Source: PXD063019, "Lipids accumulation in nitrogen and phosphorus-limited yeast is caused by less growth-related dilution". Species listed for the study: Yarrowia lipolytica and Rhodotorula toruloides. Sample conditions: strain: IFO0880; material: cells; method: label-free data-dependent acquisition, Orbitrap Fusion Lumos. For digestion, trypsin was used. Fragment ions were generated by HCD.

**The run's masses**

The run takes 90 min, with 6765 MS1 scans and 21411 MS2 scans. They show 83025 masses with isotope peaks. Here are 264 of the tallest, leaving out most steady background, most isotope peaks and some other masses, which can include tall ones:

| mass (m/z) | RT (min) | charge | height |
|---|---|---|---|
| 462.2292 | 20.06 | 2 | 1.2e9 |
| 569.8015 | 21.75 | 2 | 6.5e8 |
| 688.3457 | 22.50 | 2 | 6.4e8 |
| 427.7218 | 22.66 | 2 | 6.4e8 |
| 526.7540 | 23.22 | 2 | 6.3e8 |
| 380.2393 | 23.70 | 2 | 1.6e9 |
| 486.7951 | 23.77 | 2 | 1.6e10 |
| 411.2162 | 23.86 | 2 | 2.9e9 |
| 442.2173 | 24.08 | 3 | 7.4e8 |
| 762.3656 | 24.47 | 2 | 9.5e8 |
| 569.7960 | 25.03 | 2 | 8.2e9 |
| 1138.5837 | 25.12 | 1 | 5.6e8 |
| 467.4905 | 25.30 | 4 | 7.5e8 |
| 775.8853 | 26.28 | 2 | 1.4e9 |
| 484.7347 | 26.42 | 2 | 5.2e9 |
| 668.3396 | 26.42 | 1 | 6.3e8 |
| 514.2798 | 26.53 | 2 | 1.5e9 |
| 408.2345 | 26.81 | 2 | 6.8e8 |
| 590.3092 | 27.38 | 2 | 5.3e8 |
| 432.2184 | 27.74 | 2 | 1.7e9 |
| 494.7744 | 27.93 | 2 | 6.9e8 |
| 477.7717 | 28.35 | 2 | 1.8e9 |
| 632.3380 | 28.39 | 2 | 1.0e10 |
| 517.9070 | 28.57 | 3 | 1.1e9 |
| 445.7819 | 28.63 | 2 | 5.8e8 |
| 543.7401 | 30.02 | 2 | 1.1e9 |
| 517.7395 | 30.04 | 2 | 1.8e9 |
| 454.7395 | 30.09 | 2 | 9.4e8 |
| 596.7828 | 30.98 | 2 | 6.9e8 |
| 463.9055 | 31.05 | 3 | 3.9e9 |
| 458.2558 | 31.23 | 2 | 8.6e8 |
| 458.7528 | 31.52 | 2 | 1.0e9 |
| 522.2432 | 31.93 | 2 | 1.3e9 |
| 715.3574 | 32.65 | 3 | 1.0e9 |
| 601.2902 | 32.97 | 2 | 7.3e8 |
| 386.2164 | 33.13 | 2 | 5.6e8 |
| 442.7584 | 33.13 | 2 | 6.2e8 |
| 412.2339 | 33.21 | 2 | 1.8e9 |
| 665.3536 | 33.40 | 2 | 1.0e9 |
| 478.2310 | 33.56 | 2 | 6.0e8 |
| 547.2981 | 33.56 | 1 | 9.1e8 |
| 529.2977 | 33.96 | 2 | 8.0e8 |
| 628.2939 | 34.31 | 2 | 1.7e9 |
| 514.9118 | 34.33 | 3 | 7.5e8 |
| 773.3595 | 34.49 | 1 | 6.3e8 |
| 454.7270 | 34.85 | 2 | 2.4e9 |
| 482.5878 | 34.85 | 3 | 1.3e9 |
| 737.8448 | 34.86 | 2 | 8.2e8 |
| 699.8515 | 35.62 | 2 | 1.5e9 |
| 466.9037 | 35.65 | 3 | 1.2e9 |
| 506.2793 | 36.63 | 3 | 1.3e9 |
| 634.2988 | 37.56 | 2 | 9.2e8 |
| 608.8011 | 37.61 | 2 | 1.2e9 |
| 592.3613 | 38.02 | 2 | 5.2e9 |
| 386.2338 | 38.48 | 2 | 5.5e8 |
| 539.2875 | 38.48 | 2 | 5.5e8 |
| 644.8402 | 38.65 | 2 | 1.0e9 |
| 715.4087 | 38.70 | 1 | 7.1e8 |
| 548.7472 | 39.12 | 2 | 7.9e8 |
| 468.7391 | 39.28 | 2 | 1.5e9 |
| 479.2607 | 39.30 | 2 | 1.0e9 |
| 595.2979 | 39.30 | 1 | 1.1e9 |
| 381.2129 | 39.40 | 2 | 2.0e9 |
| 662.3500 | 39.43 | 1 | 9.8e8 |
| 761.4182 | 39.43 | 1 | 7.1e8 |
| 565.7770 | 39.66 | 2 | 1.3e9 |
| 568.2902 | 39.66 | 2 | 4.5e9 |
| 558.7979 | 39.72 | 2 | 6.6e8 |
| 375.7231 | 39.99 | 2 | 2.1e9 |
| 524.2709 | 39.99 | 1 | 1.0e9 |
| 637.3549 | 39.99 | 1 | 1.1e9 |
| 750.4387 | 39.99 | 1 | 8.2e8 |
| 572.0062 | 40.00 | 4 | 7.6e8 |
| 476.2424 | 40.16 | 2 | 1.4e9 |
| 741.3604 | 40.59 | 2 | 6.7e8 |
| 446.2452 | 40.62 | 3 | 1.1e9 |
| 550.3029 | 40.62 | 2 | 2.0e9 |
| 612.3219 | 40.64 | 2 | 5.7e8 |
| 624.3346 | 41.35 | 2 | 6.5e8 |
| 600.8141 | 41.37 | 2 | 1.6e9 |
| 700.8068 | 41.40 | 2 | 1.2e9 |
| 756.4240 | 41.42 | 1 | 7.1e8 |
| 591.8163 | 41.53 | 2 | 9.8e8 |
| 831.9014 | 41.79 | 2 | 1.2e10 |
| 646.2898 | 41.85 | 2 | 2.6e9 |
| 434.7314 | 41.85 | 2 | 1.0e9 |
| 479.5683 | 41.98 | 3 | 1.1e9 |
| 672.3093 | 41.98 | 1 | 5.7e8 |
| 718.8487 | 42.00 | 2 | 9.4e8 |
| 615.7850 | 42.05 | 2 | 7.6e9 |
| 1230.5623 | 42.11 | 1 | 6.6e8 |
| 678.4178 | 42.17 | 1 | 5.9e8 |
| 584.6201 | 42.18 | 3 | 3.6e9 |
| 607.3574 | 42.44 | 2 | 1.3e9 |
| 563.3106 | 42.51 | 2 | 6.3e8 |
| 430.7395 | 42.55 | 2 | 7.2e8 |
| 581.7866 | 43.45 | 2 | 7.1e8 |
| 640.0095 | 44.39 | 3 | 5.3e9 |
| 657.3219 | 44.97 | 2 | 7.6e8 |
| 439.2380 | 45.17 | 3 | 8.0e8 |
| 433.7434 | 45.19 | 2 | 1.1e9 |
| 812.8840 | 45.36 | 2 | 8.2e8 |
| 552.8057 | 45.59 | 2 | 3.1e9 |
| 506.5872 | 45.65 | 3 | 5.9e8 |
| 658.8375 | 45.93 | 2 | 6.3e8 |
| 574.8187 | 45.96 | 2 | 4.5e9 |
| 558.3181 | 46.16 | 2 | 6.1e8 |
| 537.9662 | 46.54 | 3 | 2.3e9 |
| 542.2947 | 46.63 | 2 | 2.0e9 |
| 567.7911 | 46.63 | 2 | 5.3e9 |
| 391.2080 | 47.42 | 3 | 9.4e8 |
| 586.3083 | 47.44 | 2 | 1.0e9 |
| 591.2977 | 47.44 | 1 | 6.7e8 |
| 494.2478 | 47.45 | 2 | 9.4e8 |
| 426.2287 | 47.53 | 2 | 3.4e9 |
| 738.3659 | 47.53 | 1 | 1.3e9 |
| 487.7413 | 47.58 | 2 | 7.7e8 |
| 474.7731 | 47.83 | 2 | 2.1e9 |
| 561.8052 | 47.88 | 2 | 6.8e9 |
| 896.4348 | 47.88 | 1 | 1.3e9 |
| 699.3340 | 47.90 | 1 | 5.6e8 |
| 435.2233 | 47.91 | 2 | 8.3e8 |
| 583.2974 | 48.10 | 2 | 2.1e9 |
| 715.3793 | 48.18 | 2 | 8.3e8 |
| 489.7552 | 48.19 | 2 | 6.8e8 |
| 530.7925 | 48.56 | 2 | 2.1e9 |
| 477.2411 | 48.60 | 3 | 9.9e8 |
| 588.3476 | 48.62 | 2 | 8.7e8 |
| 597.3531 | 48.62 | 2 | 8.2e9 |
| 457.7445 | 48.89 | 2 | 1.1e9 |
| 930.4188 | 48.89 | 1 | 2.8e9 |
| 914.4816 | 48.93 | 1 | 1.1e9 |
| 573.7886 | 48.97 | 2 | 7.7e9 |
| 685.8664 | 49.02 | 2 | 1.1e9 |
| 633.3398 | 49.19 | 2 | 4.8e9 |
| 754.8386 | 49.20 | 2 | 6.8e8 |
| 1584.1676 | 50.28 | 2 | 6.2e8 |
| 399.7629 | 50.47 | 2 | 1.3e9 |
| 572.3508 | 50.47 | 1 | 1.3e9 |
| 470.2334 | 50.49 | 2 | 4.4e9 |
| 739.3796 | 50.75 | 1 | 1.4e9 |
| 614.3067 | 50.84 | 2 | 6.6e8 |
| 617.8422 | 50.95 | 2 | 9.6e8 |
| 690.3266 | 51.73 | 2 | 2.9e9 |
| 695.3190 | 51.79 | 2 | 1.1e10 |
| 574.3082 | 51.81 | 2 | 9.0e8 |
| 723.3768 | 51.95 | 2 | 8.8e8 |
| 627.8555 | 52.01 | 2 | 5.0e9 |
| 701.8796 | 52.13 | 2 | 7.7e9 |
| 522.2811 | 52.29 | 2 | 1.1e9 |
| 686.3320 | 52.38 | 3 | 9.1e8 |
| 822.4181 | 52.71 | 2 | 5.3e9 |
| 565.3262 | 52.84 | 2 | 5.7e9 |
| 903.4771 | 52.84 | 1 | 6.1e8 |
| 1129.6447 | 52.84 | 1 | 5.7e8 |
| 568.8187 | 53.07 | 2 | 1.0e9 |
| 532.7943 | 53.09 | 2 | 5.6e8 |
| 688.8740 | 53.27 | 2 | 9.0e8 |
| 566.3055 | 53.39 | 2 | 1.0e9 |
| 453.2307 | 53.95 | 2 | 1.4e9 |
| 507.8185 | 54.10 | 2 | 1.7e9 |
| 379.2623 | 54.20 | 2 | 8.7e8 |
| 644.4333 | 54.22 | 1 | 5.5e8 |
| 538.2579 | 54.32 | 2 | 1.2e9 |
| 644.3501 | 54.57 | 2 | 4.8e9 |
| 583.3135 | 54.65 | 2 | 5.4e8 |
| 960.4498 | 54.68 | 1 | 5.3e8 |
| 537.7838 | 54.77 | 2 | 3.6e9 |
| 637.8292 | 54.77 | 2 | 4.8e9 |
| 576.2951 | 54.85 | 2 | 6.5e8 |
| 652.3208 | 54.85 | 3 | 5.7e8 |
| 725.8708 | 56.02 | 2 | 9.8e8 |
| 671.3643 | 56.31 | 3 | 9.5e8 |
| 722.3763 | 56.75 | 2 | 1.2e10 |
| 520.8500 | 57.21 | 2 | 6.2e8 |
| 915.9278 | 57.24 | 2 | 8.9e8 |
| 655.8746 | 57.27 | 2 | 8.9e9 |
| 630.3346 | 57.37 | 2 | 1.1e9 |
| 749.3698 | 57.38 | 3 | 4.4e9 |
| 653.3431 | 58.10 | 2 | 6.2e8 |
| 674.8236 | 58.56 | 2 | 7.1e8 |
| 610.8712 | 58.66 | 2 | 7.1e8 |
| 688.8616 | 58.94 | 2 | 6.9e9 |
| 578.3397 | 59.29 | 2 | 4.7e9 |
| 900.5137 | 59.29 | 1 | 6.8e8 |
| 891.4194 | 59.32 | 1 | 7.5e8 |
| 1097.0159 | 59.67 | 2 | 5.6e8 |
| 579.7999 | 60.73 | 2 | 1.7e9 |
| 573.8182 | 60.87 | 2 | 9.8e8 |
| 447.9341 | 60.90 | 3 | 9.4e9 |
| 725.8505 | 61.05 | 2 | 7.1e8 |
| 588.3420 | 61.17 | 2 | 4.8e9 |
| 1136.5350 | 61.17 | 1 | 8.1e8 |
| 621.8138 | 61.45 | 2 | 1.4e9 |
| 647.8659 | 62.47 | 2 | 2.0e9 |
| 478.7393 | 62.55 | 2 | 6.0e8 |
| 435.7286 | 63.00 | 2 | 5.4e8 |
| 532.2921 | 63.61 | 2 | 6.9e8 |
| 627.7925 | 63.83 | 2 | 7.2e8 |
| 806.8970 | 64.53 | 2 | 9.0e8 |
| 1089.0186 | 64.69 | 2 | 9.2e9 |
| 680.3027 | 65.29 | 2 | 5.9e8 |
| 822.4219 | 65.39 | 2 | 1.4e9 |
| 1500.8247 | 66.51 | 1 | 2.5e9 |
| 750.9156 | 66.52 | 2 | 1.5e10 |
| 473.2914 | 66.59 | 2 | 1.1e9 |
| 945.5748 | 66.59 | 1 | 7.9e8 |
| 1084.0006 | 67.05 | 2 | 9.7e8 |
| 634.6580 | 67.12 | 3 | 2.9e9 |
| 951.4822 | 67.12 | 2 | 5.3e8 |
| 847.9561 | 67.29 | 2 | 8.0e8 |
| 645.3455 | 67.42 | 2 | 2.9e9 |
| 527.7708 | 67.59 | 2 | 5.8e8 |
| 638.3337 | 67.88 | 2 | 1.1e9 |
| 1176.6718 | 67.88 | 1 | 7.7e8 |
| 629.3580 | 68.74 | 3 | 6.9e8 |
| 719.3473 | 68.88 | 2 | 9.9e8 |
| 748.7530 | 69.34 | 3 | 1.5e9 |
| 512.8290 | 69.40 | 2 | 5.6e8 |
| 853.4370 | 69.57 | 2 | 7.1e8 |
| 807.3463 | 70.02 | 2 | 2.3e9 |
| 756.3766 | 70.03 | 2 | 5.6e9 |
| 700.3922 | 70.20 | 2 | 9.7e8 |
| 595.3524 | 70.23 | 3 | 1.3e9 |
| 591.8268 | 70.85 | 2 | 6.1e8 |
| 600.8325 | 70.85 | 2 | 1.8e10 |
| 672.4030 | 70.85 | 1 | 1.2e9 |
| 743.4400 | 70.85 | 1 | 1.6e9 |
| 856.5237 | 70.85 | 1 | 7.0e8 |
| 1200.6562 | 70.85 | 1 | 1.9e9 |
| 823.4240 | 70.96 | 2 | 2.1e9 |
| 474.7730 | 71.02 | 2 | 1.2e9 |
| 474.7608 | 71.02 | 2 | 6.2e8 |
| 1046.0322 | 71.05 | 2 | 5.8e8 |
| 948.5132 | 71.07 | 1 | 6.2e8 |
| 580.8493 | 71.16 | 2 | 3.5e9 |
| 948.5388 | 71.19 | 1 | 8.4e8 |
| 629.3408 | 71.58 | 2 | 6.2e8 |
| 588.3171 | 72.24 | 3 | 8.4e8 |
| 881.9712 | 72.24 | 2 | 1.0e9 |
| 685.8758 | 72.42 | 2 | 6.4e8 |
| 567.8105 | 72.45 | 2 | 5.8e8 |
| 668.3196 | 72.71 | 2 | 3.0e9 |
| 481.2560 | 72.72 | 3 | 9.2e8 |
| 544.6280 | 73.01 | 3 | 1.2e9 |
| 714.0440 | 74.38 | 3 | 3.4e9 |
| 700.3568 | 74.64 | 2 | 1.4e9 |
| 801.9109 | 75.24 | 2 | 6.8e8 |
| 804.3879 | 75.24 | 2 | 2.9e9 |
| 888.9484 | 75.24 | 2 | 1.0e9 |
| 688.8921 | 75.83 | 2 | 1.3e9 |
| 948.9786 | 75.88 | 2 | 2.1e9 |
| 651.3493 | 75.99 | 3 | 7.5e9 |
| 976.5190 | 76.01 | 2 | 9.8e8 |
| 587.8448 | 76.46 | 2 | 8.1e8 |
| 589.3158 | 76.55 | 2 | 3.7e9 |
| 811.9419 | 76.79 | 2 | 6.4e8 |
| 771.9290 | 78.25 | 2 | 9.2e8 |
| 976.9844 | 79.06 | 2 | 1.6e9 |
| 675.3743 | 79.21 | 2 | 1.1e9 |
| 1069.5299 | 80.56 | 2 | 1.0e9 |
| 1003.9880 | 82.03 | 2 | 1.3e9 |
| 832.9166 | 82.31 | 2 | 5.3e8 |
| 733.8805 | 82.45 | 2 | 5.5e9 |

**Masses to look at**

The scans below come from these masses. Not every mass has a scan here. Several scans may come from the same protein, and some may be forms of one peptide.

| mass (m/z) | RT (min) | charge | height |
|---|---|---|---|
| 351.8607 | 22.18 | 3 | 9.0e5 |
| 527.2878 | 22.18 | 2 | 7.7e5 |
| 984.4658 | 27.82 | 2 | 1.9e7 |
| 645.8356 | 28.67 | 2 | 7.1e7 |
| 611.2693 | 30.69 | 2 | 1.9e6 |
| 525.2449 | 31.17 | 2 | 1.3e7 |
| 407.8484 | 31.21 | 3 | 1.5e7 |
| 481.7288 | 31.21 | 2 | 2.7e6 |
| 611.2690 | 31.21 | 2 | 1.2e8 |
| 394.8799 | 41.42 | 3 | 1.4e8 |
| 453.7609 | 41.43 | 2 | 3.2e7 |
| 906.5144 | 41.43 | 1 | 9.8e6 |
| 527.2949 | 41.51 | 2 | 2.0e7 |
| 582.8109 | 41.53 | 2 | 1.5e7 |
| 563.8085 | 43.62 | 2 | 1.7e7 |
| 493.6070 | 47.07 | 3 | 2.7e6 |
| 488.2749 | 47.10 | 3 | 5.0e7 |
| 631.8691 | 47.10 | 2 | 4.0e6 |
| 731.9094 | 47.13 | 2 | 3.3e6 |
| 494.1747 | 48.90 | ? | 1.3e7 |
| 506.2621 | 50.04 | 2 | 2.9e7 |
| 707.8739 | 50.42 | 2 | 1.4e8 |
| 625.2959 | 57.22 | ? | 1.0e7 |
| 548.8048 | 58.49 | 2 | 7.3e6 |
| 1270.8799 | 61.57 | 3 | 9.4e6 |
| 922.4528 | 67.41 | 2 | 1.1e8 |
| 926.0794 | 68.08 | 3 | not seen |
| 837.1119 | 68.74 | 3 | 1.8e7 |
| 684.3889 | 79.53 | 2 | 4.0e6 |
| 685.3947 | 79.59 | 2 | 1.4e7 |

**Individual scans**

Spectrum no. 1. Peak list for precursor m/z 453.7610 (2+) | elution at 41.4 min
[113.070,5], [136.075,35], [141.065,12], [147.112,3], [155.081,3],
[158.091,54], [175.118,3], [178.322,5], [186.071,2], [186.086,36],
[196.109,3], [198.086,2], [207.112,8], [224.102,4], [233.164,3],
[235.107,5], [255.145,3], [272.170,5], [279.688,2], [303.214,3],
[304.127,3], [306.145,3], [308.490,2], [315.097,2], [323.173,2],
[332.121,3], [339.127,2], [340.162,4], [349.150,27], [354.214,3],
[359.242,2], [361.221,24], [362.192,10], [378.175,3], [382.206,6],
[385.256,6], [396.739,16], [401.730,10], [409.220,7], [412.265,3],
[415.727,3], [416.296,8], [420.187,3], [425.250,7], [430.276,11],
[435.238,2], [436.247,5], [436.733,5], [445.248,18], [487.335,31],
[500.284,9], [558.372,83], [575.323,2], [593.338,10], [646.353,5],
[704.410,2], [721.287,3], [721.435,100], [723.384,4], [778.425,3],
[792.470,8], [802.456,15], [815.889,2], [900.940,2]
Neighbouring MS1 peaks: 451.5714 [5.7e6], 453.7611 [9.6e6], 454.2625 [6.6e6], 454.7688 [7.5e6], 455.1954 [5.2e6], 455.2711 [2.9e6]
Possible sequences:
#1 NAYAALRK (prob. 99%)
Peak annotations: 721.435: y6, 558.372: y5, 158.091: a2, 186.086: b2, 136.075: immonium Y, 487.335: y4, 349.150: b3, 361.221: y6^2+, 445.248: parent-NH3^2+, 396.739: y7^2+, 207.112: int AY-CO, 792.470: y7, 416.296: y3, 235.107: int AY, 332.121: b3-NH3, 412.265: int AALR, 420.187: b4, 303.214: y2, 147.112: y1, 306.145: int AYA, 704.410: y6-NH3, 279.688: y5^2+

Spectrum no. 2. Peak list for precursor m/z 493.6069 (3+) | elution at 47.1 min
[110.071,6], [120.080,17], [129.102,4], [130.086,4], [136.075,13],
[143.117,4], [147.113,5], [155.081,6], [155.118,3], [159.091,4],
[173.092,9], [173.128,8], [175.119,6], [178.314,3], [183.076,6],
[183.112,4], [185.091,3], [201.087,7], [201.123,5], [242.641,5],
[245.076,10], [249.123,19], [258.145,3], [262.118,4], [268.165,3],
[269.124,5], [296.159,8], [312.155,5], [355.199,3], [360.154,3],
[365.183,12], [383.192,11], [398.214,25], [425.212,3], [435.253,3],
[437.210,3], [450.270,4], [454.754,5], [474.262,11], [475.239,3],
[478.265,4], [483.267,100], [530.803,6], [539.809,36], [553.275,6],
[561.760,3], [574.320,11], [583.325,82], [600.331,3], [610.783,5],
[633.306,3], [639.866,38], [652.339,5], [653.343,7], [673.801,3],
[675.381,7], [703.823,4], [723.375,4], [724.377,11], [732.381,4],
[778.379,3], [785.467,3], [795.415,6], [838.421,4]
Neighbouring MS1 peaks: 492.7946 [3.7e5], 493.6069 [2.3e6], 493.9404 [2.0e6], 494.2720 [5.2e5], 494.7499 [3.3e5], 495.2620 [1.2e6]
Possible sequences:
#1 EALSIGIPVDH[Oxidation]RR (prob. 70%)
Peak annotations: 483.267: y8^2+, 583.325: y10^2+, 639.866: y11^2+, 539.809: y9^2+, 398.214: y6^2+, 574.320: y10-H2O^2+, 474.262: y8-H2O^2+, 383.192: b4-H2O, 173.092: a2, 173.128: int LS-CO, 296.159: b3-H2O, 201.087: b2, 675.381: y12^2+, 530.803: y9-H2O^2+, 175.119: y1, 183.076: b2-H2O, 110.071: immonium H, 795.415: y6, 454.754: y7^2+, 242.641: y3^2+, 201.123: int LS, 312.155: int PVD, 183.112: int LS-H2O, 258.145: int SIG, 268.165: int GIP

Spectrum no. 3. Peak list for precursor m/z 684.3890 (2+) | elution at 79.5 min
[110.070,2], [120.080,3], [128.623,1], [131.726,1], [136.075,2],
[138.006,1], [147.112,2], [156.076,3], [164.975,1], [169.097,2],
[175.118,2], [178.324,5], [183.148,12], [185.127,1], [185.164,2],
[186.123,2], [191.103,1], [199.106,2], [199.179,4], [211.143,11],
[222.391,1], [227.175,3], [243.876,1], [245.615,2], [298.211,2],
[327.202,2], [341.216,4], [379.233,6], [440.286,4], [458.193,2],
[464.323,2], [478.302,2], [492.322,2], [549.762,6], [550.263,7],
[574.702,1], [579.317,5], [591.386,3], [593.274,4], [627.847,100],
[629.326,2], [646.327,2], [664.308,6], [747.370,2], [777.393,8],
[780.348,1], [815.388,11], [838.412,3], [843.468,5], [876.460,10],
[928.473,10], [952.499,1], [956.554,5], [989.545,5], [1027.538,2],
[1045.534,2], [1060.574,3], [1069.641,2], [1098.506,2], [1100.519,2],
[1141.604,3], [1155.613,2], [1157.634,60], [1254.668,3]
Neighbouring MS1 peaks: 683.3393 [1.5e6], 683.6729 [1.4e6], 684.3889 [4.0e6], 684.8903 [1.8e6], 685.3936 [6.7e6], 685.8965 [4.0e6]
Possible sequences:
#1 IPPAIVLAAEMSR (prob. 99%)
Peak annotations: 627.847: y12^2+, 1157.634: y11, 183.148: a2, 211.143: b2, 876.460: y8, 777.393: y7, 664.308: y6, 379.233: b4, 989.545: y9, 579.317: y11^2+, 593.274: y5, 1060.574: y10, 591.386: b6, 169.097: int PA, 175.118: y1, 492.322: b5, 478.302: int PPAIV, 464.323: a5, 185.127: int AI

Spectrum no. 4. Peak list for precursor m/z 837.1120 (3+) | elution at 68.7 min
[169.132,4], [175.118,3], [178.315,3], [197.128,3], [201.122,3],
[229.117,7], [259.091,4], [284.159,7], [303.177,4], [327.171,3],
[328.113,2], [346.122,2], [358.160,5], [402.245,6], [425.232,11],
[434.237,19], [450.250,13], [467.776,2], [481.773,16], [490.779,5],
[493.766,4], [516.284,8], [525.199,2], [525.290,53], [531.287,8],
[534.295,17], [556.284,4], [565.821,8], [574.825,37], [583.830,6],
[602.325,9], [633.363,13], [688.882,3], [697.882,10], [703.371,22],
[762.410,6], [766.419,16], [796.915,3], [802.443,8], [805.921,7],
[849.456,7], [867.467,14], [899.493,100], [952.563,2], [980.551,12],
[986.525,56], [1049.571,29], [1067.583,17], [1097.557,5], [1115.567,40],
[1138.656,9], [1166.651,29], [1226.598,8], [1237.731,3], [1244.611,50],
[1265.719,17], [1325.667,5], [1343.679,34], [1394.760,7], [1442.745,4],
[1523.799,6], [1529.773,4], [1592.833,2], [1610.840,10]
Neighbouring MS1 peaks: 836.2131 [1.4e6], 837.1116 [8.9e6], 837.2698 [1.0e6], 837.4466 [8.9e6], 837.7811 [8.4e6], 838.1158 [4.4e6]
Possible sequences:
#1 RPSASGPLTLSVVEESPVTAEVQR (prob. 98%)
Peak annotations: 899.493: y8, 986.525: y9, 525.290: b11-H2O^2+, 1244.611: y11, 1115.567: y10, 574.825: b12-H2O^2+, 1343.679: y12, 1166.651: b12, 703.371: y6, 434.237: b9^2+, 534.295: b11^2+, 1067.583: b11, 1265.719: b13, 481.773: b10-H2O^2+, 766.419: b8, 867.467: b9, 633.363: b13^2+, 450.250: y8^2+, 980.551: b10, 425.232: b9-H2O^2+, 697.882: b14^2+, 1610.840: b16, 602.325: y5, 1138.656: a12, 1226.598: y11-H2O, 531.287: y4, 802.443: y7, 849.456: b9-H2O, 229.117: int VE, 805.921: b16^2+, 1394.760: b14, 284.159: int SPV, 402.245: y3, 583.830: b12^2+, 762.410: b15^2+, 1523.799: b15, 1097.557: y10-H2O, 490.779: b10^2+, 358.160: int VEE, 1325.667: y12-H2O, 303.177: y2, 1529.773: y14, 1442.745: y13, 169.132: int PV-CO, 493.766: y9^2+, 259.091: int EE, 556.284: b6, 175.118: y1, 1237.731: a13, 796.915: b16-H2O^2+, 197.128: int PV, 327.171: b7^2+, 688.882: b14-H2O^2+, 201.122: int LS, 1592.833: b16-H2O, 328.113: int EES-H2O, 346.122: int EES

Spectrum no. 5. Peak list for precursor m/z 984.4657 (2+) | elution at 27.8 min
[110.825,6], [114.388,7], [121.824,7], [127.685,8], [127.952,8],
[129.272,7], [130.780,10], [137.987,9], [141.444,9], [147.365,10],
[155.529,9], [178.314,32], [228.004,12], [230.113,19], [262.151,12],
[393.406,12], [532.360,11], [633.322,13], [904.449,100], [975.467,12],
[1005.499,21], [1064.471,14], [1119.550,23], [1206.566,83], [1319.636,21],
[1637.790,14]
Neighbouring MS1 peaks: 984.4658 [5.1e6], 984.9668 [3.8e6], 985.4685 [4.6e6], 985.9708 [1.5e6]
Possible sequences:
#1 TQTGSSSISNTPSSGSINSR (prob. 90%)
Peak annotations: 904.449: y9, 1206.566: y12, 1119.550: y11, 1005.499: y10, 1319.636: y13, 230.113: b2, 1637.790: y17, 1064.471: b11, 633.322: y6, 262.151: y2, 975.467: parent-H2O^2+

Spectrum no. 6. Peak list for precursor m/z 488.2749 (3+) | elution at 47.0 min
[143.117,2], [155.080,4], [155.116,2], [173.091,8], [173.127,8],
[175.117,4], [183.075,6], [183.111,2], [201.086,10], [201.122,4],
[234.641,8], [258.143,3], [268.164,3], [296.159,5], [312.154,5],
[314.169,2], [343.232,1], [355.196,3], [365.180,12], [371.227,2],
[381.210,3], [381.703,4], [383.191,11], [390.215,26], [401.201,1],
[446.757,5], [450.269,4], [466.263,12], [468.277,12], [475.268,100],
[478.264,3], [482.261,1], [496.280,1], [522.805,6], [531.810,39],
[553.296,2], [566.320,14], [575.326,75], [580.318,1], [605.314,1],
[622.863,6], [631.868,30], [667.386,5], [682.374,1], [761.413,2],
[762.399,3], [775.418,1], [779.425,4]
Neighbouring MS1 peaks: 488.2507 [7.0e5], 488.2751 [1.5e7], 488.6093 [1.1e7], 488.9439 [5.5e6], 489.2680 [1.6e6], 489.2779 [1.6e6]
Possible sequences:
#1 EALSIGIPVDHRR (prob. 99%)
Peak annotations: 475.268: y8^2+, 575.326: y10^2+, 531.810: y9^2+, 631.868: y11^2+, 390.215: y6^2+, 566.320: y10-H2O^2+, 466.263: y8-H2O^2+, 468.277: y3, 383.191: b4-H2O, 201.086: b2, 234.641: y3^2+, 173.091: a2, 173.127: int LS-CO, 183.075: b2-H2O, 522.805: y9-H2O^2+, 622.863: y11-H2O^2+, 296.159: b3-H2O, 446.757: y7^2+, 312.154: int PVD, 667.386: y12^2+, 175.117: y1, 779.425: y6, 381.703: y6-NH3^2+, 450.269: y3-H2O, 201.122: int LS, 762.399: y6-NH3, 381.210: y6-H2O^2+, 268.164: int GIP, 258.143: int SIG, 183.111: int LS-H2O, 371.227: int LSIG, 761.413: y6-H2O, 553.296: b6-H2O, 314.169: b3, 682.374: y5, 496.280: b5-H2O, 605.314: int PVDHR, 401.201: b4

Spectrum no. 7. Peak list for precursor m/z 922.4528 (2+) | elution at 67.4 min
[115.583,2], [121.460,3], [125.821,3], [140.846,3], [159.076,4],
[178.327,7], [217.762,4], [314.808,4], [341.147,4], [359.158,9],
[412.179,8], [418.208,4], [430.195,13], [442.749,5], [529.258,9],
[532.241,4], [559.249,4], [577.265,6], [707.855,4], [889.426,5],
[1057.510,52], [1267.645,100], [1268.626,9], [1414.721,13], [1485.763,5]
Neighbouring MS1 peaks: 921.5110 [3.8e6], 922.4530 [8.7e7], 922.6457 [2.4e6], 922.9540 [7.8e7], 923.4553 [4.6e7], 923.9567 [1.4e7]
Possible sequences:
#1 SAQ[Deamidated]AAFPIPAGMTAEQPR (prob. 90%)
Peak annotations: 1267.645: y12, 1057.510: y10, 1414.721: y13, 430.195: b5, 529.258: y10^2+, 359.158: b4, 412.179: b5-H2O, 577.265: b6, 1485.763: y14, 889.426: y8, 707.855: y13^2+, 341.147: b4-H2O, 559.249: b6-H2O, 159.076: b2

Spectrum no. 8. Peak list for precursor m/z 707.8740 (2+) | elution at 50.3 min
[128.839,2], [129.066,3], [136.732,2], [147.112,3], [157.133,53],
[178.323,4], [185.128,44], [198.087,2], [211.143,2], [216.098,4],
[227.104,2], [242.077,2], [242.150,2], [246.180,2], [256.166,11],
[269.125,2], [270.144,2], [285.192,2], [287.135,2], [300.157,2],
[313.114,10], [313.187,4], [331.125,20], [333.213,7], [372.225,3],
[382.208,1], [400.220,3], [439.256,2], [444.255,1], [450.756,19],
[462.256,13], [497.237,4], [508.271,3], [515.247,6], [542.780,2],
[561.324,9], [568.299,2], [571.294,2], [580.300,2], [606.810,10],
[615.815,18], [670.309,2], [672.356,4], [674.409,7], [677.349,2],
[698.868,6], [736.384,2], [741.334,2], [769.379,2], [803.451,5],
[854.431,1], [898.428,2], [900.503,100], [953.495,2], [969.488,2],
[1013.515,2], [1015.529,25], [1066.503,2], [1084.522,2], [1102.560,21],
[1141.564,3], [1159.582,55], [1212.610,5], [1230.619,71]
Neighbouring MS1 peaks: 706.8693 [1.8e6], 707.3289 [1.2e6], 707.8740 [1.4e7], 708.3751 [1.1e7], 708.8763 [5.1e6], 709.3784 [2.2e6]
Possible sequences:
#1 ALAGSDPELVESVK (prob. 99%)
Peak annotations: 900.503: y8, 1230.619: y12, 1159.582: y11, 157.133: a2, 185.128: b2, 1015.529: y9, 1102.560: y10, 331.125: int AGSD, 450.756: y8^2+, 615.815: y12^2+, 462.256: y4, 256.166: b3, 606.810: y12-H2O^2+, 561.324: y5, 333.213: y3, 674.409: y6, 515.247: b6, 698.868: parent-H2O^2+, 1212.610: y12-H2O, 803.451: y7, 216.098: int AGS, 313.187: b4, 672.356: y13^2+, 497.237: b6-H2O, 129.066: int AG, 372.225: a5, 147.112: y1, 508.271: y9^2+, 1141.564: y11-H2O, 400.220: b5, 571.294: y11-H2O^2+, 542.780: y10-H2O^2+, 953.495: b10, 198.087: int AGS-H2O, 285.192: a4, 439.256: int PELV, 568.299: int PELVE, 242.150: int LAG, 227.104: int PE, 580.300: y11^2+, 741.334: b8, 246.180: y2, 382.208: b5-H2O, 854.431: b9

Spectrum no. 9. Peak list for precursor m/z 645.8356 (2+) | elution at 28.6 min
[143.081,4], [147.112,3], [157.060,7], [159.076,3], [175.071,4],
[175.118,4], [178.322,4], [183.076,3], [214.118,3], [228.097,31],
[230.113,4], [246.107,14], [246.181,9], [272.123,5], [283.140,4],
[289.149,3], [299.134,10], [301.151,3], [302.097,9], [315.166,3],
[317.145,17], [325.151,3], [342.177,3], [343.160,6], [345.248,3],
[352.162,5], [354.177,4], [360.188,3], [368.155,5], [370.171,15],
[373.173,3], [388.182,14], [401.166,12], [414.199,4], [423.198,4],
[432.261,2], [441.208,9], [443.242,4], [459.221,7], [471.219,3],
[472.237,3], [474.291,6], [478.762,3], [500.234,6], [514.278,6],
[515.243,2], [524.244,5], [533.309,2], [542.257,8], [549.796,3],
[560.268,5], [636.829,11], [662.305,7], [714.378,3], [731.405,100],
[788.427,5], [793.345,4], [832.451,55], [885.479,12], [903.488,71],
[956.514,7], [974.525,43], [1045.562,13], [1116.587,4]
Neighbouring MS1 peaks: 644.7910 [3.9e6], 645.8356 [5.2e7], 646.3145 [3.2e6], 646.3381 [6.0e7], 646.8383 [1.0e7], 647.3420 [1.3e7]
Possible sequences:
#1 SSAAAATPTTGSLR (prob. 99%)
Peak annotations: 731.405: y7, 903.488: y9, 832.451: y8, 974.525: y10, 228.097: b3-H2O, 317.145: b4, 370.171: b5-H2O, 246.107: b3, 388.182: b5, 1045.562: y11, 885.479: y9-H2O, 636.829: parent-H2O^2+, 299.134: b4-H2O, 441.208: b6-H2O, 542.257: b7-H2O, 956.514: y10-H2O, 459.221: b6, 157.060: b2-H2O, 514.278: y11-H2O^2+, 560.268: b7, 230.113: int SAA, 443.242: y9-H2O^2+, 175.071: b2, 143.081: int AA, 175.118: y1, 1116.587: y12, 214.118: int AAA, 478.762: y10-H2O^2+, 549.796: y12-H2O^2+, 360.188: a5, 301.151: int SAAA, 315.166: int AAAT, 714.378: y7-NH3, 159.076: int SA, 289.149: a4, 432.261: y4, 533.309: y5

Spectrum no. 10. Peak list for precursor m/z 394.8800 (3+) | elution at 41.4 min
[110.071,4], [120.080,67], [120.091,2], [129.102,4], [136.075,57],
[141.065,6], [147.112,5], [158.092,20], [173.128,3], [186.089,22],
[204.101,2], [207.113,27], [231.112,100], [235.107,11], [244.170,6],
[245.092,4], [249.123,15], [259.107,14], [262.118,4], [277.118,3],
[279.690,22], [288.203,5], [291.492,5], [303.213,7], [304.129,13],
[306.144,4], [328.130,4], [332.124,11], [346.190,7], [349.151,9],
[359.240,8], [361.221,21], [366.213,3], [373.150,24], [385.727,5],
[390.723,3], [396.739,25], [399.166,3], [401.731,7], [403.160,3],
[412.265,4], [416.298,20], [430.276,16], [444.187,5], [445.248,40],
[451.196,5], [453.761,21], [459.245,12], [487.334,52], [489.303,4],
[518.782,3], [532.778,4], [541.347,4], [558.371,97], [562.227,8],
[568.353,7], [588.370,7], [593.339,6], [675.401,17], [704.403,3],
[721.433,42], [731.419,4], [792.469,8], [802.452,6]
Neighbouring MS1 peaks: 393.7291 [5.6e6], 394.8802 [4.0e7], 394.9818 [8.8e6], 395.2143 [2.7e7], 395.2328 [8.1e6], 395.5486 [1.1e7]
Against scan 1, this peptide measures about 276.11 Da heavier. The two peak together, so the shorter may have broken off the longer in the ion source. The peaks in common include that scan's y3, y4, y5, y5^2+, y6, y6^2+, y7 and y7^2+.
Possible sequences:
#1 EFNAYAALRK (prob. 99%)
Peak annotations: 558.371: y5, 120.080: immonium F, 136.075: immonium Y, 487.334: y4, 721.433: y6, 445.248: y8-NH3^2+, 207.113: int AY-CO, 396.739: y7^2+, 373.150: b3-H2O, 279.690: y5^2+, 361.221: y6^2+, 453.761: y8^2+, 416.298: y3, 249.123: a2, 259.107: b2-H2O, 235.107: int AY, 349.151: int NAY, 792.469: y7, 303.213: y2, 244.170: y4^2+, 444.187: b4-H2O, 147.112: y1, 541.347: y5-NH3, 262.118: int FN, 306.144: int AYA, 412.265: int AALR, 129.102: y1-H2O, 518.782: y9-NH3^2+, 704.403: y6-NH3, 277.118: b2

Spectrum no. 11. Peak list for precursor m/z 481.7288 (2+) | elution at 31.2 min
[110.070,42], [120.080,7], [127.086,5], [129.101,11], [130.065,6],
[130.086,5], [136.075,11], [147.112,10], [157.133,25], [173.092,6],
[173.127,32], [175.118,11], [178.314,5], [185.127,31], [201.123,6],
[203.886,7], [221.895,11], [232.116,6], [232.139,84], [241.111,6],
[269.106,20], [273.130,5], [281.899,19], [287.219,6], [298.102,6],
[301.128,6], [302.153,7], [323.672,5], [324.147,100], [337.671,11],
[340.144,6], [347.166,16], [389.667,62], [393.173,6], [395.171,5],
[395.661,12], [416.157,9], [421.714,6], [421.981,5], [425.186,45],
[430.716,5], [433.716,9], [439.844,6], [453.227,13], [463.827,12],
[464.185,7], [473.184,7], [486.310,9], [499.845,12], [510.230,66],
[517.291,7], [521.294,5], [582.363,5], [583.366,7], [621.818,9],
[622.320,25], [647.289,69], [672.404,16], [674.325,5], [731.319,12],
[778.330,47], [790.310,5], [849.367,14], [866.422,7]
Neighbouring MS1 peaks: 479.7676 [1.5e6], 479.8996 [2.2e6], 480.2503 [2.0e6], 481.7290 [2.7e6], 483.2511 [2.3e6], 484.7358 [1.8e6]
Possible sequences:
#1 LAMHYDGR (prob. 99%)
Peak annotations: 324.147: y5^2+, 232.139: y2, 647.289: y5, 510.230: y4, 389.667: y6^2+, 778.330: y6, 425.186: y7^2+, 110.070: immonium H, 185.127: b2, 157.133: a2, 269.106: int MH, 347.166: y3, 849.367: y7, 453.227: b4, 731.319: b6, 136.075: immonium Y, 175.118: y1, 416.157: int HYD, 340.144: int AMH, 241.111: int MH-CO, 301.128: int HY

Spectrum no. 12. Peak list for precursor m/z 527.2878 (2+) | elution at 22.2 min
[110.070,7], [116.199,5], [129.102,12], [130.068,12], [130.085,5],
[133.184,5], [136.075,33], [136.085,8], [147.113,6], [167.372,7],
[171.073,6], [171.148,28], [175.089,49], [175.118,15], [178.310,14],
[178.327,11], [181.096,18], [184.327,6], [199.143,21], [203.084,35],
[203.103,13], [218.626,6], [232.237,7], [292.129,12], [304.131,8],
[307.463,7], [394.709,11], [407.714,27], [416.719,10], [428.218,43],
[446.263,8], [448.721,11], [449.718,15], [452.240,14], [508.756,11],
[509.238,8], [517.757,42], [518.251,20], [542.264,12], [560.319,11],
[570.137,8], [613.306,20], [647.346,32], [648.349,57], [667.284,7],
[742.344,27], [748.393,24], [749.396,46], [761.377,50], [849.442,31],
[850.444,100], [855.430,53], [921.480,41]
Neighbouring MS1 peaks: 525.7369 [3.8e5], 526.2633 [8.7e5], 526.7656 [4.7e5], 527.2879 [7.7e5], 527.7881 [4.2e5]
Possible sequences:
#1 VVLEATHER (prob. 85%)
Peak annotations: 855.430: y7, 428.218: y7^2+, 171.148: a2, 742.344: y6, 199.143: b2, 613.306: y5, 175.118: y1, 542.264: y4, 110.070: immonium H

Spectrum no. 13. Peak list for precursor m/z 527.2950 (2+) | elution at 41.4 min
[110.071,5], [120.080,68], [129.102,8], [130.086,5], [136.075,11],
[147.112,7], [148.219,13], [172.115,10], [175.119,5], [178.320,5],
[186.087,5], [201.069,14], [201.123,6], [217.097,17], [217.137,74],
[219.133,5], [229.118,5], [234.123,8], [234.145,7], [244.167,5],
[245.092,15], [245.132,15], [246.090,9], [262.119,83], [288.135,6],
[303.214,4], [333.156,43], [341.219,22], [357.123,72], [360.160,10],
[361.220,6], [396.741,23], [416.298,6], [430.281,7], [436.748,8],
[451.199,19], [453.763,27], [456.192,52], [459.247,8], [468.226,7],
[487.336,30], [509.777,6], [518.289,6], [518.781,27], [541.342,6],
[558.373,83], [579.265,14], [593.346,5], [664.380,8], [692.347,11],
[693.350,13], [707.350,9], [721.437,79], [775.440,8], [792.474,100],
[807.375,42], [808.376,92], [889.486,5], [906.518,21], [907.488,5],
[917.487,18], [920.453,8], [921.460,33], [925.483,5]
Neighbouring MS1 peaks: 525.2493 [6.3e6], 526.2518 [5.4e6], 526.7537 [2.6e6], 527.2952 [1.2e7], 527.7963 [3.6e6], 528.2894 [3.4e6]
Compared with scan 10, the neutral mass is about 129.04 Da lighter. Recurring here: that scan's y3, y4, y5, y6, y6^2+, y7, y7^2+ and y8^2+.
Possible sequences:
#1 FNAYAALRK (prob. 99%)
Peak annotations: 792.474: y7, 262.119: b2, 558.373: y5, 721.437: y6, 120.080: immonium F, 333.156: b3, 487.336: y4, 518.781: parent-NH3^2+, 453.763: y8^2+, 396.741: y7^2+, 906.518: y8, 245.092: b2-NH3, 136.075: immonium Y, 775.440: y7-NH3, 129.102: y1-H2O, 234.123: a2, 147.112: y1, 518.289: parent-H2O^2+, 541.342: y5-NH3, 361.220: y6^2+, 416.298: y3, 907.488: b8, 130.086: y1-NH3, 186.087: int NA, 889.486: y8-NH3, 303.214: y2

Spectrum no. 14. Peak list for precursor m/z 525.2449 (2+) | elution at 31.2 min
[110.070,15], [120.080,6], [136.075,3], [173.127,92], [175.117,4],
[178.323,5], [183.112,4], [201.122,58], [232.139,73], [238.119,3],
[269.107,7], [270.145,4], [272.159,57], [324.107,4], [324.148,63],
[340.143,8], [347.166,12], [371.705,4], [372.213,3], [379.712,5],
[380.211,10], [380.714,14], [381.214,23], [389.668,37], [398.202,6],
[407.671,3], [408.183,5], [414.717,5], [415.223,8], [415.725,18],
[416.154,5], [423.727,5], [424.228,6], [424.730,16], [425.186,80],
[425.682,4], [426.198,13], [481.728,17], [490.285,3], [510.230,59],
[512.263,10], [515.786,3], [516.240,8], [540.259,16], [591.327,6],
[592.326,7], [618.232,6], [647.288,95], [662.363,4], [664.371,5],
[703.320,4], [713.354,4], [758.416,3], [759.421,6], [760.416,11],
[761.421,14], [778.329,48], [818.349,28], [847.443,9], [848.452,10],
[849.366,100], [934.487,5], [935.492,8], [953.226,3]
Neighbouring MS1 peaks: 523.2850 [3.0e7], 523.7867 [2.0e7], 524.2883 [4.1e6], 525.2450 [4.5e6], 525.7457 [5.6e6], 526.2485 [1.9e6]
Against scan 11, this peptide measures about 87.03 Da heavier. Recurring here: scan 11's y3, y4, y5, y5^2+, y6, y6^2+, y7 and y7^2+. Shifted by that mass: scan 11's b2 to 272.159 (b3 here), b4 to 540.259 (b5 here), b6 to 818.349 (b7 here).
Possible sequences:
#1 SLAMHYDGR (prob. 99%)
Peak annotations: 849.366: y7, 647.288: y5, 173.127: a2, 425.186: y7^2+, 232.139: y2, 324.148: y5^2+, 510.230: y4, 201.122: b2, 272.159: b3, 778.329: y6, 389.668: y6^2+, 818.349: b7, 481.728: y8^2+, 540.259: b5, 110.070: immonium H, 347.166: y3, 512.263: a5, 340.143: int AMH, 516.240: parent-H2O^2+, 269.107: int MH, 416.154: int HYD, 183.112: b2-H2O, 175.117: y1, 703.320: b6, 136.075: immonium Y

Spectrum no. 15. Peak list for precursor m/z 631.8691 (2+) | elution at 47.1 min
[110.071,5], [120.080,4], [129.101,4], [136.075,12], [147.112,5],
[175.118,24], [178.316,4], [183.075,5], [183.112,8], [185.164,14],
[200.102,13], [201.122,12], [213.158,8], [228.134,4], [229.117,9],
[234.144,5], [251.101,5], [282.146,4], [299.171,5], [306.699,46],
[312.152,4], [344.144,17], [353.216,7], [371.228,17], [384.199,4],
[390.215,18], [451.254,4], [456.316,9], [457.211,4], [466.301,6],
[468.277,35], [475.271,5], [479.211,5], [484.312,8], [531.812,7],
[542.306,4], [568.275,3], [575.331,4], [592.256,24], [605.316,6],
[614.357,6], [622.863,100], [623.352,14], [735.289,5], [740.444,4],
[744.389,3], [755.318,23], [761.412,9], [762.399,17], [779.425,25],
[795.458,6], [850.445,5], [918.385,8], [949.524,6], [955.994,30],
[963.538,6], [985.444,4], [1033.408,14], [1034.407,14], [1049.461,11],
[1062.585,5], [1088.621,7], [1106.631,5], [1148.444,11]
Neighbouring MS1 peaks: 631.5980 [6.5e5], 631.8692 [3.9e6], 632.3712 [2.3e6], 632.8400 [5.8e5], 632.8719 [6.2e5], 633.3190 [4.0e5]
Against scan 6, the neutral mass is about 200.08 Da lighter. The two peak together, so the shorter may have broken off the longer in the ion source. Shared peaks include that scan's y1, y3, y6, y6^2+, y8^2+, y9^2+ and y10^2+. Shifted by that mass: scan 6's b4 to 201.122 (b2 here).
Possible sequences:
#1 LSIGIPVDHRR (prob. 99%)
Peak annotations: 622.863: parent-H2O^2+, 468.277: y3, 779.425: y6, 175.118: y1, 390.215: y6^2+, 371.228: b4, 762.399: y6-NH3, 623.352: parent-NH3^2+, 201.122: b2, 761.412: y6-H2O, 456.316: a5, 484.312: b5, 183.112: b2-H2O, 531.812: y9^2+, 353.216: b4-H2O, 1088.621: b10, 949.524: y8, 795.458: b8, 605.316: int PVDHR, 466.301: b5-H2O, 475.271: y8^2+, 110.071: immonium H, 451.254: y3-NH3, 312.152: int PVD, 575.331: y10^2+

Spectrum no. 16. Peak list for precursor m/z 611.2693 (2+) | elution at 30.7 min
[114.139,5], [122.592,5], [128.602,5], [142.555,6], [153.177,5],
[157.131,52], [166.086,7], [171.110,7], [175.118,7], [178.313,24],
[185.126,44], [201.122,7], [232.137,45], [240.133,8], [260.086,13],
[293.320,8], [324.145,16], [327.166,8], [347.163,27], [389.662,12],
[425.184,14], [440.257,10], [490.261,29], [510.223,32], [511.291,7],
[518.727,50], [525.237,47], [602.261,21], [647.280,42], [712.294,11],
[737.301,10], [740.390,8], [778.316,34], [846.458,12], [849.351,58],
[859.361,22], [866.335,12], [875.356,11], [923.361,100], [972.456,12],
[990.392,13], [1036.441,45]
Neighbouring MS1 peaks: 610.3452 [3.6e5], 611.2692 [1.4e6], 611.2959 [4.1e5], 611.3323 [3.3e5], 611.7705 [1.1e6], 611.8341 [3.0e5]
Compared with scan 14, the neutral mass is about 172.05 Da heavier. Recurring here: that scan's y3, y4, y5, y5^2+, y6, y6^2+, y7 and y7^2+. Shifted by that mass: that scan's b5 to 712.294 (b7 here), b6 to 875.356 (b8 here), b7 to 990.392 (b9 here).
Possible sequences:
#1 GDSLAMHYDGR (prob. 99%)
Peak annotations: 849.351: y7, 157.131: int LA-CO, 525.237: y9^2+, 232.137: y2, 185.126: int LA, 647.280: y5, 778.316: y6, 510.223: y4, 347.163: y3, 602.261: parent-H2O^2+, 324.145: y5^2+, 425.184: y7^2+, 990.392: b9, 260.086: b3, 389.662: y6^2+, 712.294: b7, 875.356: b8, 175.118: y1, 201.122: int SL

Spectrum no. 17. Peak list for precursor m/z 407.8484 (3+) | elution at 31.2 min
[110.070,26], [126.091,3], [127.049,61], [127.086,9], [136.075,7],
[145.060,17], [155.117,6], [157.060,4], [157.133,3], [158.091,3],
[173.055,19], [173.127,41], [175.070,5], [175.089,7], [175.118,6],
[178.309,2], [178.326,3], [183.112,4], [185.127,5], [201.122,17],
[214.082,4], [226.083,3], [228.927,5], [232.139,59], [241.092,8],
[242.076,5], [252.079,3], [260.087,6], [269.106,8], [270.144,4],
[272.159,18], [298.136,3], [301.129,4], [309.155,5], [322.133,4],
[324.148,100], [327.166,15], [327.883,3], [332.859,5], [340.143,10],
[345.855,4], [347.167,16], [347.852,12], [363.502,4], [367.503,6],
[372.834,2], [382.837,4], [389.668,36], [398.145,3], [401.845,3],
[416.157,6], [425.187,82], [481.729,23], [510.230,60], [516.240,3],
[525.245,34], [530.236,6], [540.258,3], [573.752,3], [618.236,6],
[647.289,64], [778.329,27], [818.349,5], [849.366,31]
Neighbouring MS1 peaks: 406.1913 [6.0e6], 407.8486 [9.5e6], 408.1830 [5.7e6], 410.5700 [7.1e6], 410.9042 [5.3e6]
Same neutral mass as scan 16, at another charge and at about the same time. Shared peaks include scan 16's y4, y5, y5^2+, y6, y6^2+, y7, y7^2+ and y9^2+.
Possible sequences:
#1 GDSLAMHYDGR (prob. 99%)
Peak annotations: 324.148: y5^2+, 425.187: y7^2+, 647.289: y5, 510.230: y4, 232.139: y2, 173.127: int SL-CO, 389.668: y6^2+, 525.245: y9^2+, 849.366: y7, 778.329: y6, 110.070: immonium H, 481.729: y8^2+, 173.055: b2, 272.159: int SLA, 145.060: a2, 201.122: int SL, 347.167: y3, 340.143: int AMH, 269.106: int MH, 136.075: immonium Y, 175.118: y1, 416.157: int HYD, 260.087: b3, 242.076: b3-H2O, 185.127: int LA, 183.112: int SL-H2O, 301.129: int HY, 516.240: y9-H2O^2+, 158.091: y1-NH3, 573.752: y10-H2O^2+, 401.845: parent-H2O^3+, 157.133: int LA-CO

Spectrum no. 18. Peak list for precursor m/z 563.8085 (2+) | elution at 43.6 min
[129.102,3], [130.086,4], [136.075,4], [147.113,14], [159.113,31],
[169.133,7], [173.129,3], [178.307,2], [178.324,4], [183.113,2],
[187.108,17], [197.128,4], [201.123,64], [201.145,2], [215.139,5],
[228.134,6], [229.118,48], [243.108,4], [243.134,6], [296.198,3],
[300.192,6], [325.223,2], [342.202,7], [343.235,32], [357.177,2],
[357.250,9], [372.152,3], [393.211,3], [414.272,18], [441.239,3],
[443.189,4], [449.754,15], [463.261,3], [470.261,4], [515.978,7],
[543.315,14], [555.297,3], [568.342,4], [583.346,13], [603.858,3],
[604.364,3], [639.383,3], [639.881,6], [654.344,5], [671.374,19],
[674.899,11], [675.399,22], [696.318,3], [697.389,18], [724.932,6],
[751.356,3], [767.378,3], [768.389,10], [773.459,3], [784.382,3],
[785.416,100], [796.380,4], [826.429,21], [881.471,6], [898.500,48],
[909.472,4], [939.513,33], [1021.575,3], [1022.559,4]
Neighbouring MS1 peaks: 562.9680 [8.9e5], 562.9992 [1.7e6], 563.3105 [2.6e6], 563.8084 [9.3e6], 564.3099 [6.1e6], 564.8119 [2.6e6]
Possible sequences:
#1 DLINQEAPVK (prob. 99%)
Peak annotations: 785.416: y7, 201.123: a2, 229.118: b2, 898.500: y8, 343.235: y3, 671.374: y6, 414.272: y4, 449.754: y8^2+, 147.113: y1, 543.315: y5, 768.389: y7-NH3, 169.133: int PV-CO, 342.202: b3, 881.471: y8-NH3, 228.134: int IN, 654.344: y6-NH3, 197.128: int PV, 130.086: y1-NH3, 443.189: int NQEA, 243.108: int NQ, 441.239: y8-NH3^2+, 129.102: y1-H2O, 555.297: parent-NH3^2+, 393.211: y7^2+, 784.382: b7, 696.318: b6-NH3, 372.152: int NQE, 325.223: y3-H2O
Probable co-eluting peptide: SVLENPEPIK, charge 2, m/z 563.31; its peaks: 187.108: b2, 300.192: b3, 357.250: y3, 583.346: y5, 697.389: y6, 826.429: y7, 939.513: y8

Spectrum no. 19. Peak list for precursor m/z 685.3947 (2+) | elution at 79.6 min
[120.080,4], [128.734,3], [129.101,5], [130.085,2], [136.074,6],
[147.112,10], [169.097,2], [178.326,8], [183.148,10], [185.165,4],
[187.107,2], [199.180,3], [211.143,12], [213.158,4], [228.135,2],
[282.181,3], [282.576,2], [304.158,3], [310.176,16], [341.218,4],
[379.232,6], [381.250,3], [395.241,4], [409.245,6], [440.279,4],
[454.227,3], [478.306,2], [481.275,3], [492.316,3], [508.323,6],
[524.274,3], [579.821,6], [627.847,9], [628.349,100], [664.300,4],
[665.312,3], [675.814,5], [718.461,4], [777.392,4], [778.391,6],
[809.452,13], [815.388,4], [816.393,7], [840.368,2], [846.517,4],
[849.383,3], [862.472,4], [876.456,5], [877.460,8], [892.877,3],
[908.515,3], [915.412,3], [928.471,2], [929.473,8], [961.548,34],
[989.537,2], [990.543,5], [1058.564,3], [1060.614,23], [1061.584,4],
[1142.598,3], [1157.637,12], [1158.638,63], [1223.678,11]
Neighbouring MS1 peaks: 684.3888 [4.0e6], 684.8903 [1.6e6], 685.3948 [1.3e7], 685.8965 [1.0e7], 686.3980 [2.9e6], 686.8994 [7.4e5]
Possible sequences:
#1 IPPAIVLAAEMSR with an M+2 precursor (prob. 65%)
Peak annotations: 628.349: y12^2+ isotope, 1158.638: y11 isotope, 211.143: b2, 1157.637: y11, 183.148: a2, 627.847: y12^2+, 877.460: y8 isotope, 778.391: y7 isotope, 379.232: b4, 876.456: y8, 990.543: y9 isotope, 664.300: y6, 777.392: y7, 492.316: b5, 989.537: y9

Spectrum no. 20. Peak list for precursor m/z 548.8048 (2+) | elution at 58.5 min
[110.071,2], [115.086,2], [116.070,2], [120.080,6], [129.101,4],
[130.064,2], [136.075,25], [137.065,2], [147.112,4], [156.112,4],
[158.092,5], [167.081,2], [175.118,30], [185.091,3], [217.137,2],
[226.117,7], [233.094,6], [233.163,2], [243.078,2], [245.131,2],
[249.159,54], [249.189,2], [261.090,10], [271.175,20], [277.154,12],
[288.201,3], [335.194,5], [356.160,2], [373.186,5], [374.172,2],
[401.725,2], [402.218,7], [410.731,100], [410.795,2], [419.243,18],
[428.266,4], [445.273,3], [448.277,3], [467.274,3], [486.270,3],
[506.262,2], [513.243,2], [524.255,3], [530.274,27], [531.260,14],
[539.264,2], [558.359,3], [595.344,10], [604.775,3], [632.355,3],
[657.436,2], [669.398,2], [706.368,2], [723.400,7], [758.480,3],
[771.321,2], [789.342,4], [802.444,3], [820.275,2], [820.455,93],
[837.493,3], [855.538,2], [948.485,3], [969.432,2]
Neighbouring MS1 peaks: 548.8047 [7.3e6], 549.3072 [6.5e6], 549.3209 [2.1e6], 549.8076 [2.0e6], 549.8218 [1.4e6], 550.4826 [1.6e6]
Possible sequences:
#1 YLPQFITSK (prob. 99%)
Peak annotations: 410.731: y7^2+, 820.455: y7, 249.159: a2, 136.075: immonium Y, 277.154: b2, 595.344: y5, 402.218: y7-NH3^2+, 723.400: y6, 226.117: int PQ, 120.080: immonium F, 335.194: y3, 373.186: int PQF, 147.112: y1, 129.101: y1-H2O, 486.270: int LPQF, 448.277: y4, 802.444: y7-H2O, 467.274: y8^2+, 401.725: y7-H2O^2+, 706.368: y6-NH3
Probable co-eluting peptide: KEEEWSPTVLGLQK, charge 3, m/z 548.63; its peaks: 445.273: y4, 558.359: y5, 758.480: y7, 789.342: b6

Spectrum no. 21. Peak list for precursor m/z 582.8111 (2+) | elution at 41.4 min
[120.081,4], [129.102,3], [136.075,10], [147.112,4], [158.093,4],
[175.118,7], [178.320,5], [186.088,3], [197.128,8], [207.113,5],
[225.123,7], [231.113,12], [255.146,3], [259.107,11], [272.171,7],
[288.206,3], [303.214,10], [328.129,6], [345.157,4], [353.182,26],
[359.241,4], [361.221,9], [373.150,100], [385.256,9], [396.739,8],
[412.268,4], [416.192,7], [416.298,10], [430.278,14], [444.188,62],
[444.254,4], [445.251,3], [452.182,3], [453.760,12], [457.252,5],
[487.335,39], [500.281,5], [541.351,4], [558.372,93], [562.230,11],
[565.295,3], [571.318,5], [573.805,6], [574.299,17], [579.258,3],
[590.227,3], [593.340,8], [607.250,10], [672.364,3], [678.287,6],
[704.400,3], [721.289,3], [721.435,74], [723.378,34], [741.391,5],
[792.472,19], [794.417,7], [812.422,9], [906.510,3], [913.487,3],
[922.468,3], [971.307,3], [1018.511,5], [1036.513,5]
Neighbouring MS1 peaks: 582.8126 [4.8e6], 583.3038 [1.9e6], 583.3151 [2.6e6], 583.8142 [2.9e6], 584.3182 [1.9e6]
Relative to scan 10, this peptide measures about 18.01 Da lighter. The peaks in common include scan 10's y3, y4, y5, y6, y6^2+, y7, y7^2+ and y8^2+. Moved by the same mass: scan 10's b2 to 259.107.
Possible sequences:
#1 [Glu->pyro-Glu]-EFNAYAALRK (prob. 75%)
Peak annotations: 373.150: b3, 558.372: y5, 721.435: y6, 444.188: b4, 487.335: y4, 792.472: y7, 574.299: parent-NH3^2+, 453.760: y8^2+, 231.113: a2, 259.107: b2, 607.250: b5, 303.214: y2, 416.298: y3, 136.075: immonium Y, 361.221: y6^2+, 396.739: y7^2+, 416.192: a4, 678.287: b6, 573.805: parent-H2O^2+, 1018.511: b9, 158.093: int NA-CO, 120.081: immonium F, 147.112: y1, 412.268: int AALR, 345.157: a3, 906.510: y8, 186.088: int NA, 579.258: a5, 445.251: y8-NH3^2+, 590.227: b5-NH3, 129.102: y1-H2O

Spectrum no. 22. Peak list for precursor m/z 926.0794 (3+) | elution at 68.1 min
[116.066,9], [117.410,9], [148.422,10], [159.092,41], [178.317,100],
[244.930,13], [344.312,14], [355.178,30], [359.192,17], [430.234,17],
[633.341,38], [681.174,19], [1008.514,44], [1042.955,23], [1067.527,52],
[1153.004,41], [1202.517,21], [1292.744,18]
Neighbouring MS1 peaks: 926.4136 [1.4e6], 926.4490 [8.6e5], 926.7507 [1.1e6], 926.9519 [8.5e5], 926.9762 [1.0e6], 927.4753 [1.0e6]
Possible sequences:
#1 VSWVGYNEEDNTWEPAANFHAPDK (prob. 90%)
Peak annotations: 1067.527: y10, 159.092: immonium W, 1153.004: y20^2+, 355.178: b3-H2O, 1042.955: y18^2+, 1202.517: y21^2+, 359.192: y3, 430.234: y4

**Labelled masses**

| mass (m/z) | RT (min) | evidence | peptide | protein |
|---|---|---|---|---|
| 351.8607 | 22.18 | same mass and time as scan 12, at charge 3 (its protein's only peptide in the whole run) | VVLEATHER | Uncharacterized protein conserved in bacteria (DUF2237)-domain containing protein (A0A2T0ADU2) (rests on one peptide) |
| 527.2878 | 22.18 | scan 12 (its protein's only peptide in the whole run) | VVLEATHER | Uncharacterized protein conserved in bacteria (DUF2237)-domain containing protein (A0A2T0ADU2) (rests on one peptide) |
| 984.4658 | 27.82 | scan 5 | TQTGSSSISNTPSSGSINSR | Ras guanine nucleotide exchange factor domain-containing protein (A0A2T0A3M4) |
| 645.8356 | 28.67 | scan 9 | SSAAAATPTTGSLR | BY PROTMAP: gi|472587294|gb|EMS24793.1| Sec1 family protein [Rhodosporidium toruloides NP11] gi|647401221|emb|CDR47304.1| RHTO0S14e01970g1_1 [Rhodosporidium toruloides] (A0A0K3CEC5) |
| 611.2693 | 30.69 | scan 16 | GDSLAMHYDGR | peptidylprolyl isomerase (A0A0K3CJ25) |
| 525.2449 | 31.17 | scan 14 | SLAMHYDGR | peptidylprolyl isomerase (A0A0K3CJ25) |
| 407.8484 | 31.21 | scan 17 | GDSLAMHYDGR | peptidylprolyl isomerase (A0A0K3CJ25) |
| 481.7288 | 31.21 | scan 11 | LAMHYDGR | peptidylprolyl isomerase (A0A0K3CJ25) |
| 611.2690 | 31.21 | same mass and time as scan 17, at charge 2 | GDSLAMHYDGR | peptidylprolyl isomerase (A0A0K3CJ25) |
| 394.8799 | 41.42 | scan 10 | EFNAYAALRK | BY PROTMAP: gi|472587440|gb|EMS24939.1| 60S ribosomal protein l13 [Rhodosporidium toruloides NP11] (A0A0K3CAL3) |
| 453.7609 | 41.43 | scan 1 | NAYAALRK | BY PROTMAP: gi|472587440|gb|EMS24939.1| 60S ribosomal protein l13 [Rhodosporidium toruloides NP11] (A0A0K3CAL3) |
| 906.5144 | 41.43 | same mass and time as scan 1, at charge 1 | NAYAALRK | BY PROTMAP: gi|472587440|gb|EMS24939.1| 60S ribosomal protein l13 [Rhodosporidium toruloides NP11] (A0A0K3CAL3) |
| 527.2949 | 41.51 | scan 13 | FNAYAALRK | BY PROTMAP: gi|472587440|gb|EMS24939.1| 60S ribosomal protein l13 [Rhodosporidium toruloides NP11] (A0A0K3CAL3) |
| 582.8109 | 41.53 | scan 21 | [Glu->pyro-Glu]-EFNAYAALRK (uncertain) | BY PROTMAP: gi|472587440|gb|EMS24939.1| 60S ribosomal protein l13 [Rhodosporidium toruloides NP11] (A0A0K3CAL3), if the peptide is right |
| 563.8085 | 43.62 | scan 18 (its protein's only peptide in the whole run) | DLINQEAPVK | Putative ATP binding protein (A0A2T0AIP2) (rests on one peptide) |
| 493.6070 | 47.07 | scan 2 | EALSIGIPVDH[Oxidation]RR (uncertain) | BY PROTMAP: gi|472587440|gb|EMS24939.1| 60S ribosomal protein l13 [Rhodosporidium toruloides NP11] (A0A0K3CAL3), if the peptide is right |
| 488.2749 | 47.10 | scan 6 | EALSIGIPVDHRR | BY PROTMAP: gi|472587440|gb|EMS24939.1| 60S ribosomal protein l13 [Rhodosporidium toruloides NP11] (A0A0K3CAL3) |
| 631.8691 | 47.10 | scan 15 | LSIGIPVDHRR | BY PROTMAP: gi|472587440|gb|EMS24939.1| 60S ribosomal protein l13 [Rhodosporidium toruloides NP11] (A0A0K3CAL3) |
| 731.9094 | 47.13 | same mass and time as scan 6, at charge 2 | EALSIGIPVDHRR | BY PROTMAP: gi|472587440|gb|EMS24939.1| 60S ribosomal protein l13 [Rhodosporidium toruloides NP11] (A0A0K3CAL3) |
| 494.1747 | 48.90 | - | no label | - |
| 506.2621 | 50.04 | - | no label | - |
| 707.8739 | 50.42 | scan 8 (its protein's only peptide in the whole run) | ALAGSDPELVESVK | Ribosomal protein S9/S16-domain containing protein (A0A0K3C8M3) (rests on one peptide) |
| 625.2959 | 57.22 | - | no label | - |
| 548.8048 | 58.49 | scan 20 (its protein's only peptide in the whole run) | YLPQFITSK | Uncharacterized protein (A0A2T0ACH6) (rests on one peptide) |
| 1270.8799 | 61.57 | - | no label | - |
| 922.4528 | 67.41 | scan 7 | SAQ[Deamidated]AAFPIPAGMTAEQPR | BY PROTMAP: gi|472587440|gb|EMS24939.1| 60S ribosomal protein l13 [Rhodosporidium toruloides NP11] (A0A0K3CAL3) |
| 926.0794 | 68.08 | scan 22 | VSWVGYNEEDNTWEPAANFHAPDK | BY PROTMAP: gi|472580654|gb|EMS18438.1| Chromo domain containing protein [Rhodosporidium toruloides NP11] gi|647397141|emb|CDR39941.1| RHTO0S04e12310g1_1 [Rhodosporidium toruloides] (A0A0K3CIL0) |
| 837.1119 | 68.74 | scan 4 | RPSASGPLTLSVVEESPVTAEVQR | Ras guanine nucleotide exchange factor domain-containing protein (A0A2T0A3M4) |
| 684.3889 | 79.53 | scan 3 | IPPAIVLAAEMSR | Ras guanine nucleotide exchange factor domain-containing protein (A0A2T0A3M4) |
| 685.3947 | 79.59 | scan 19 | IPPAIVLAAEMSR with an M+2 precursor (uncertain) | Ras guanine nucleotide exchange factor domain-containing protein (A0A2T0A3M4), if the peptide is right |

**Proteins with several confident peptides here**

- Scans 1, 6, 7, 10, 13 and 15: 6 peptides of BY PROTMAP: gi|472587440|gb|EMS24939.1| 60S ribosomal protein l13 [Rhodosporidium toruloides NP11] (FGENESH: predicted gene_2.717, A0A0K3CAL3). These scans cover residues 95-107, 156-173 and 181-190 of its 217 residues. Scans 2 and 21 may belong here too.
- Scans 3, 4 and 5: 3 peptides of Ras guanine nucleotide exchange factor domain-containing protein (AAT19DRAFT_16535, A0A2T0A3M4). These scans cover residues 219-251 and 625-648 of its 1269 residues. Scan 19 may belong here too.
- Scans 11, 14, 16 and 17: 3 peptides of peptidylprolyl isomerase (FGENESH: predicted gene_8.368, A0A0K3CJ25). These scans cover residues 63-73 of its 159 residues.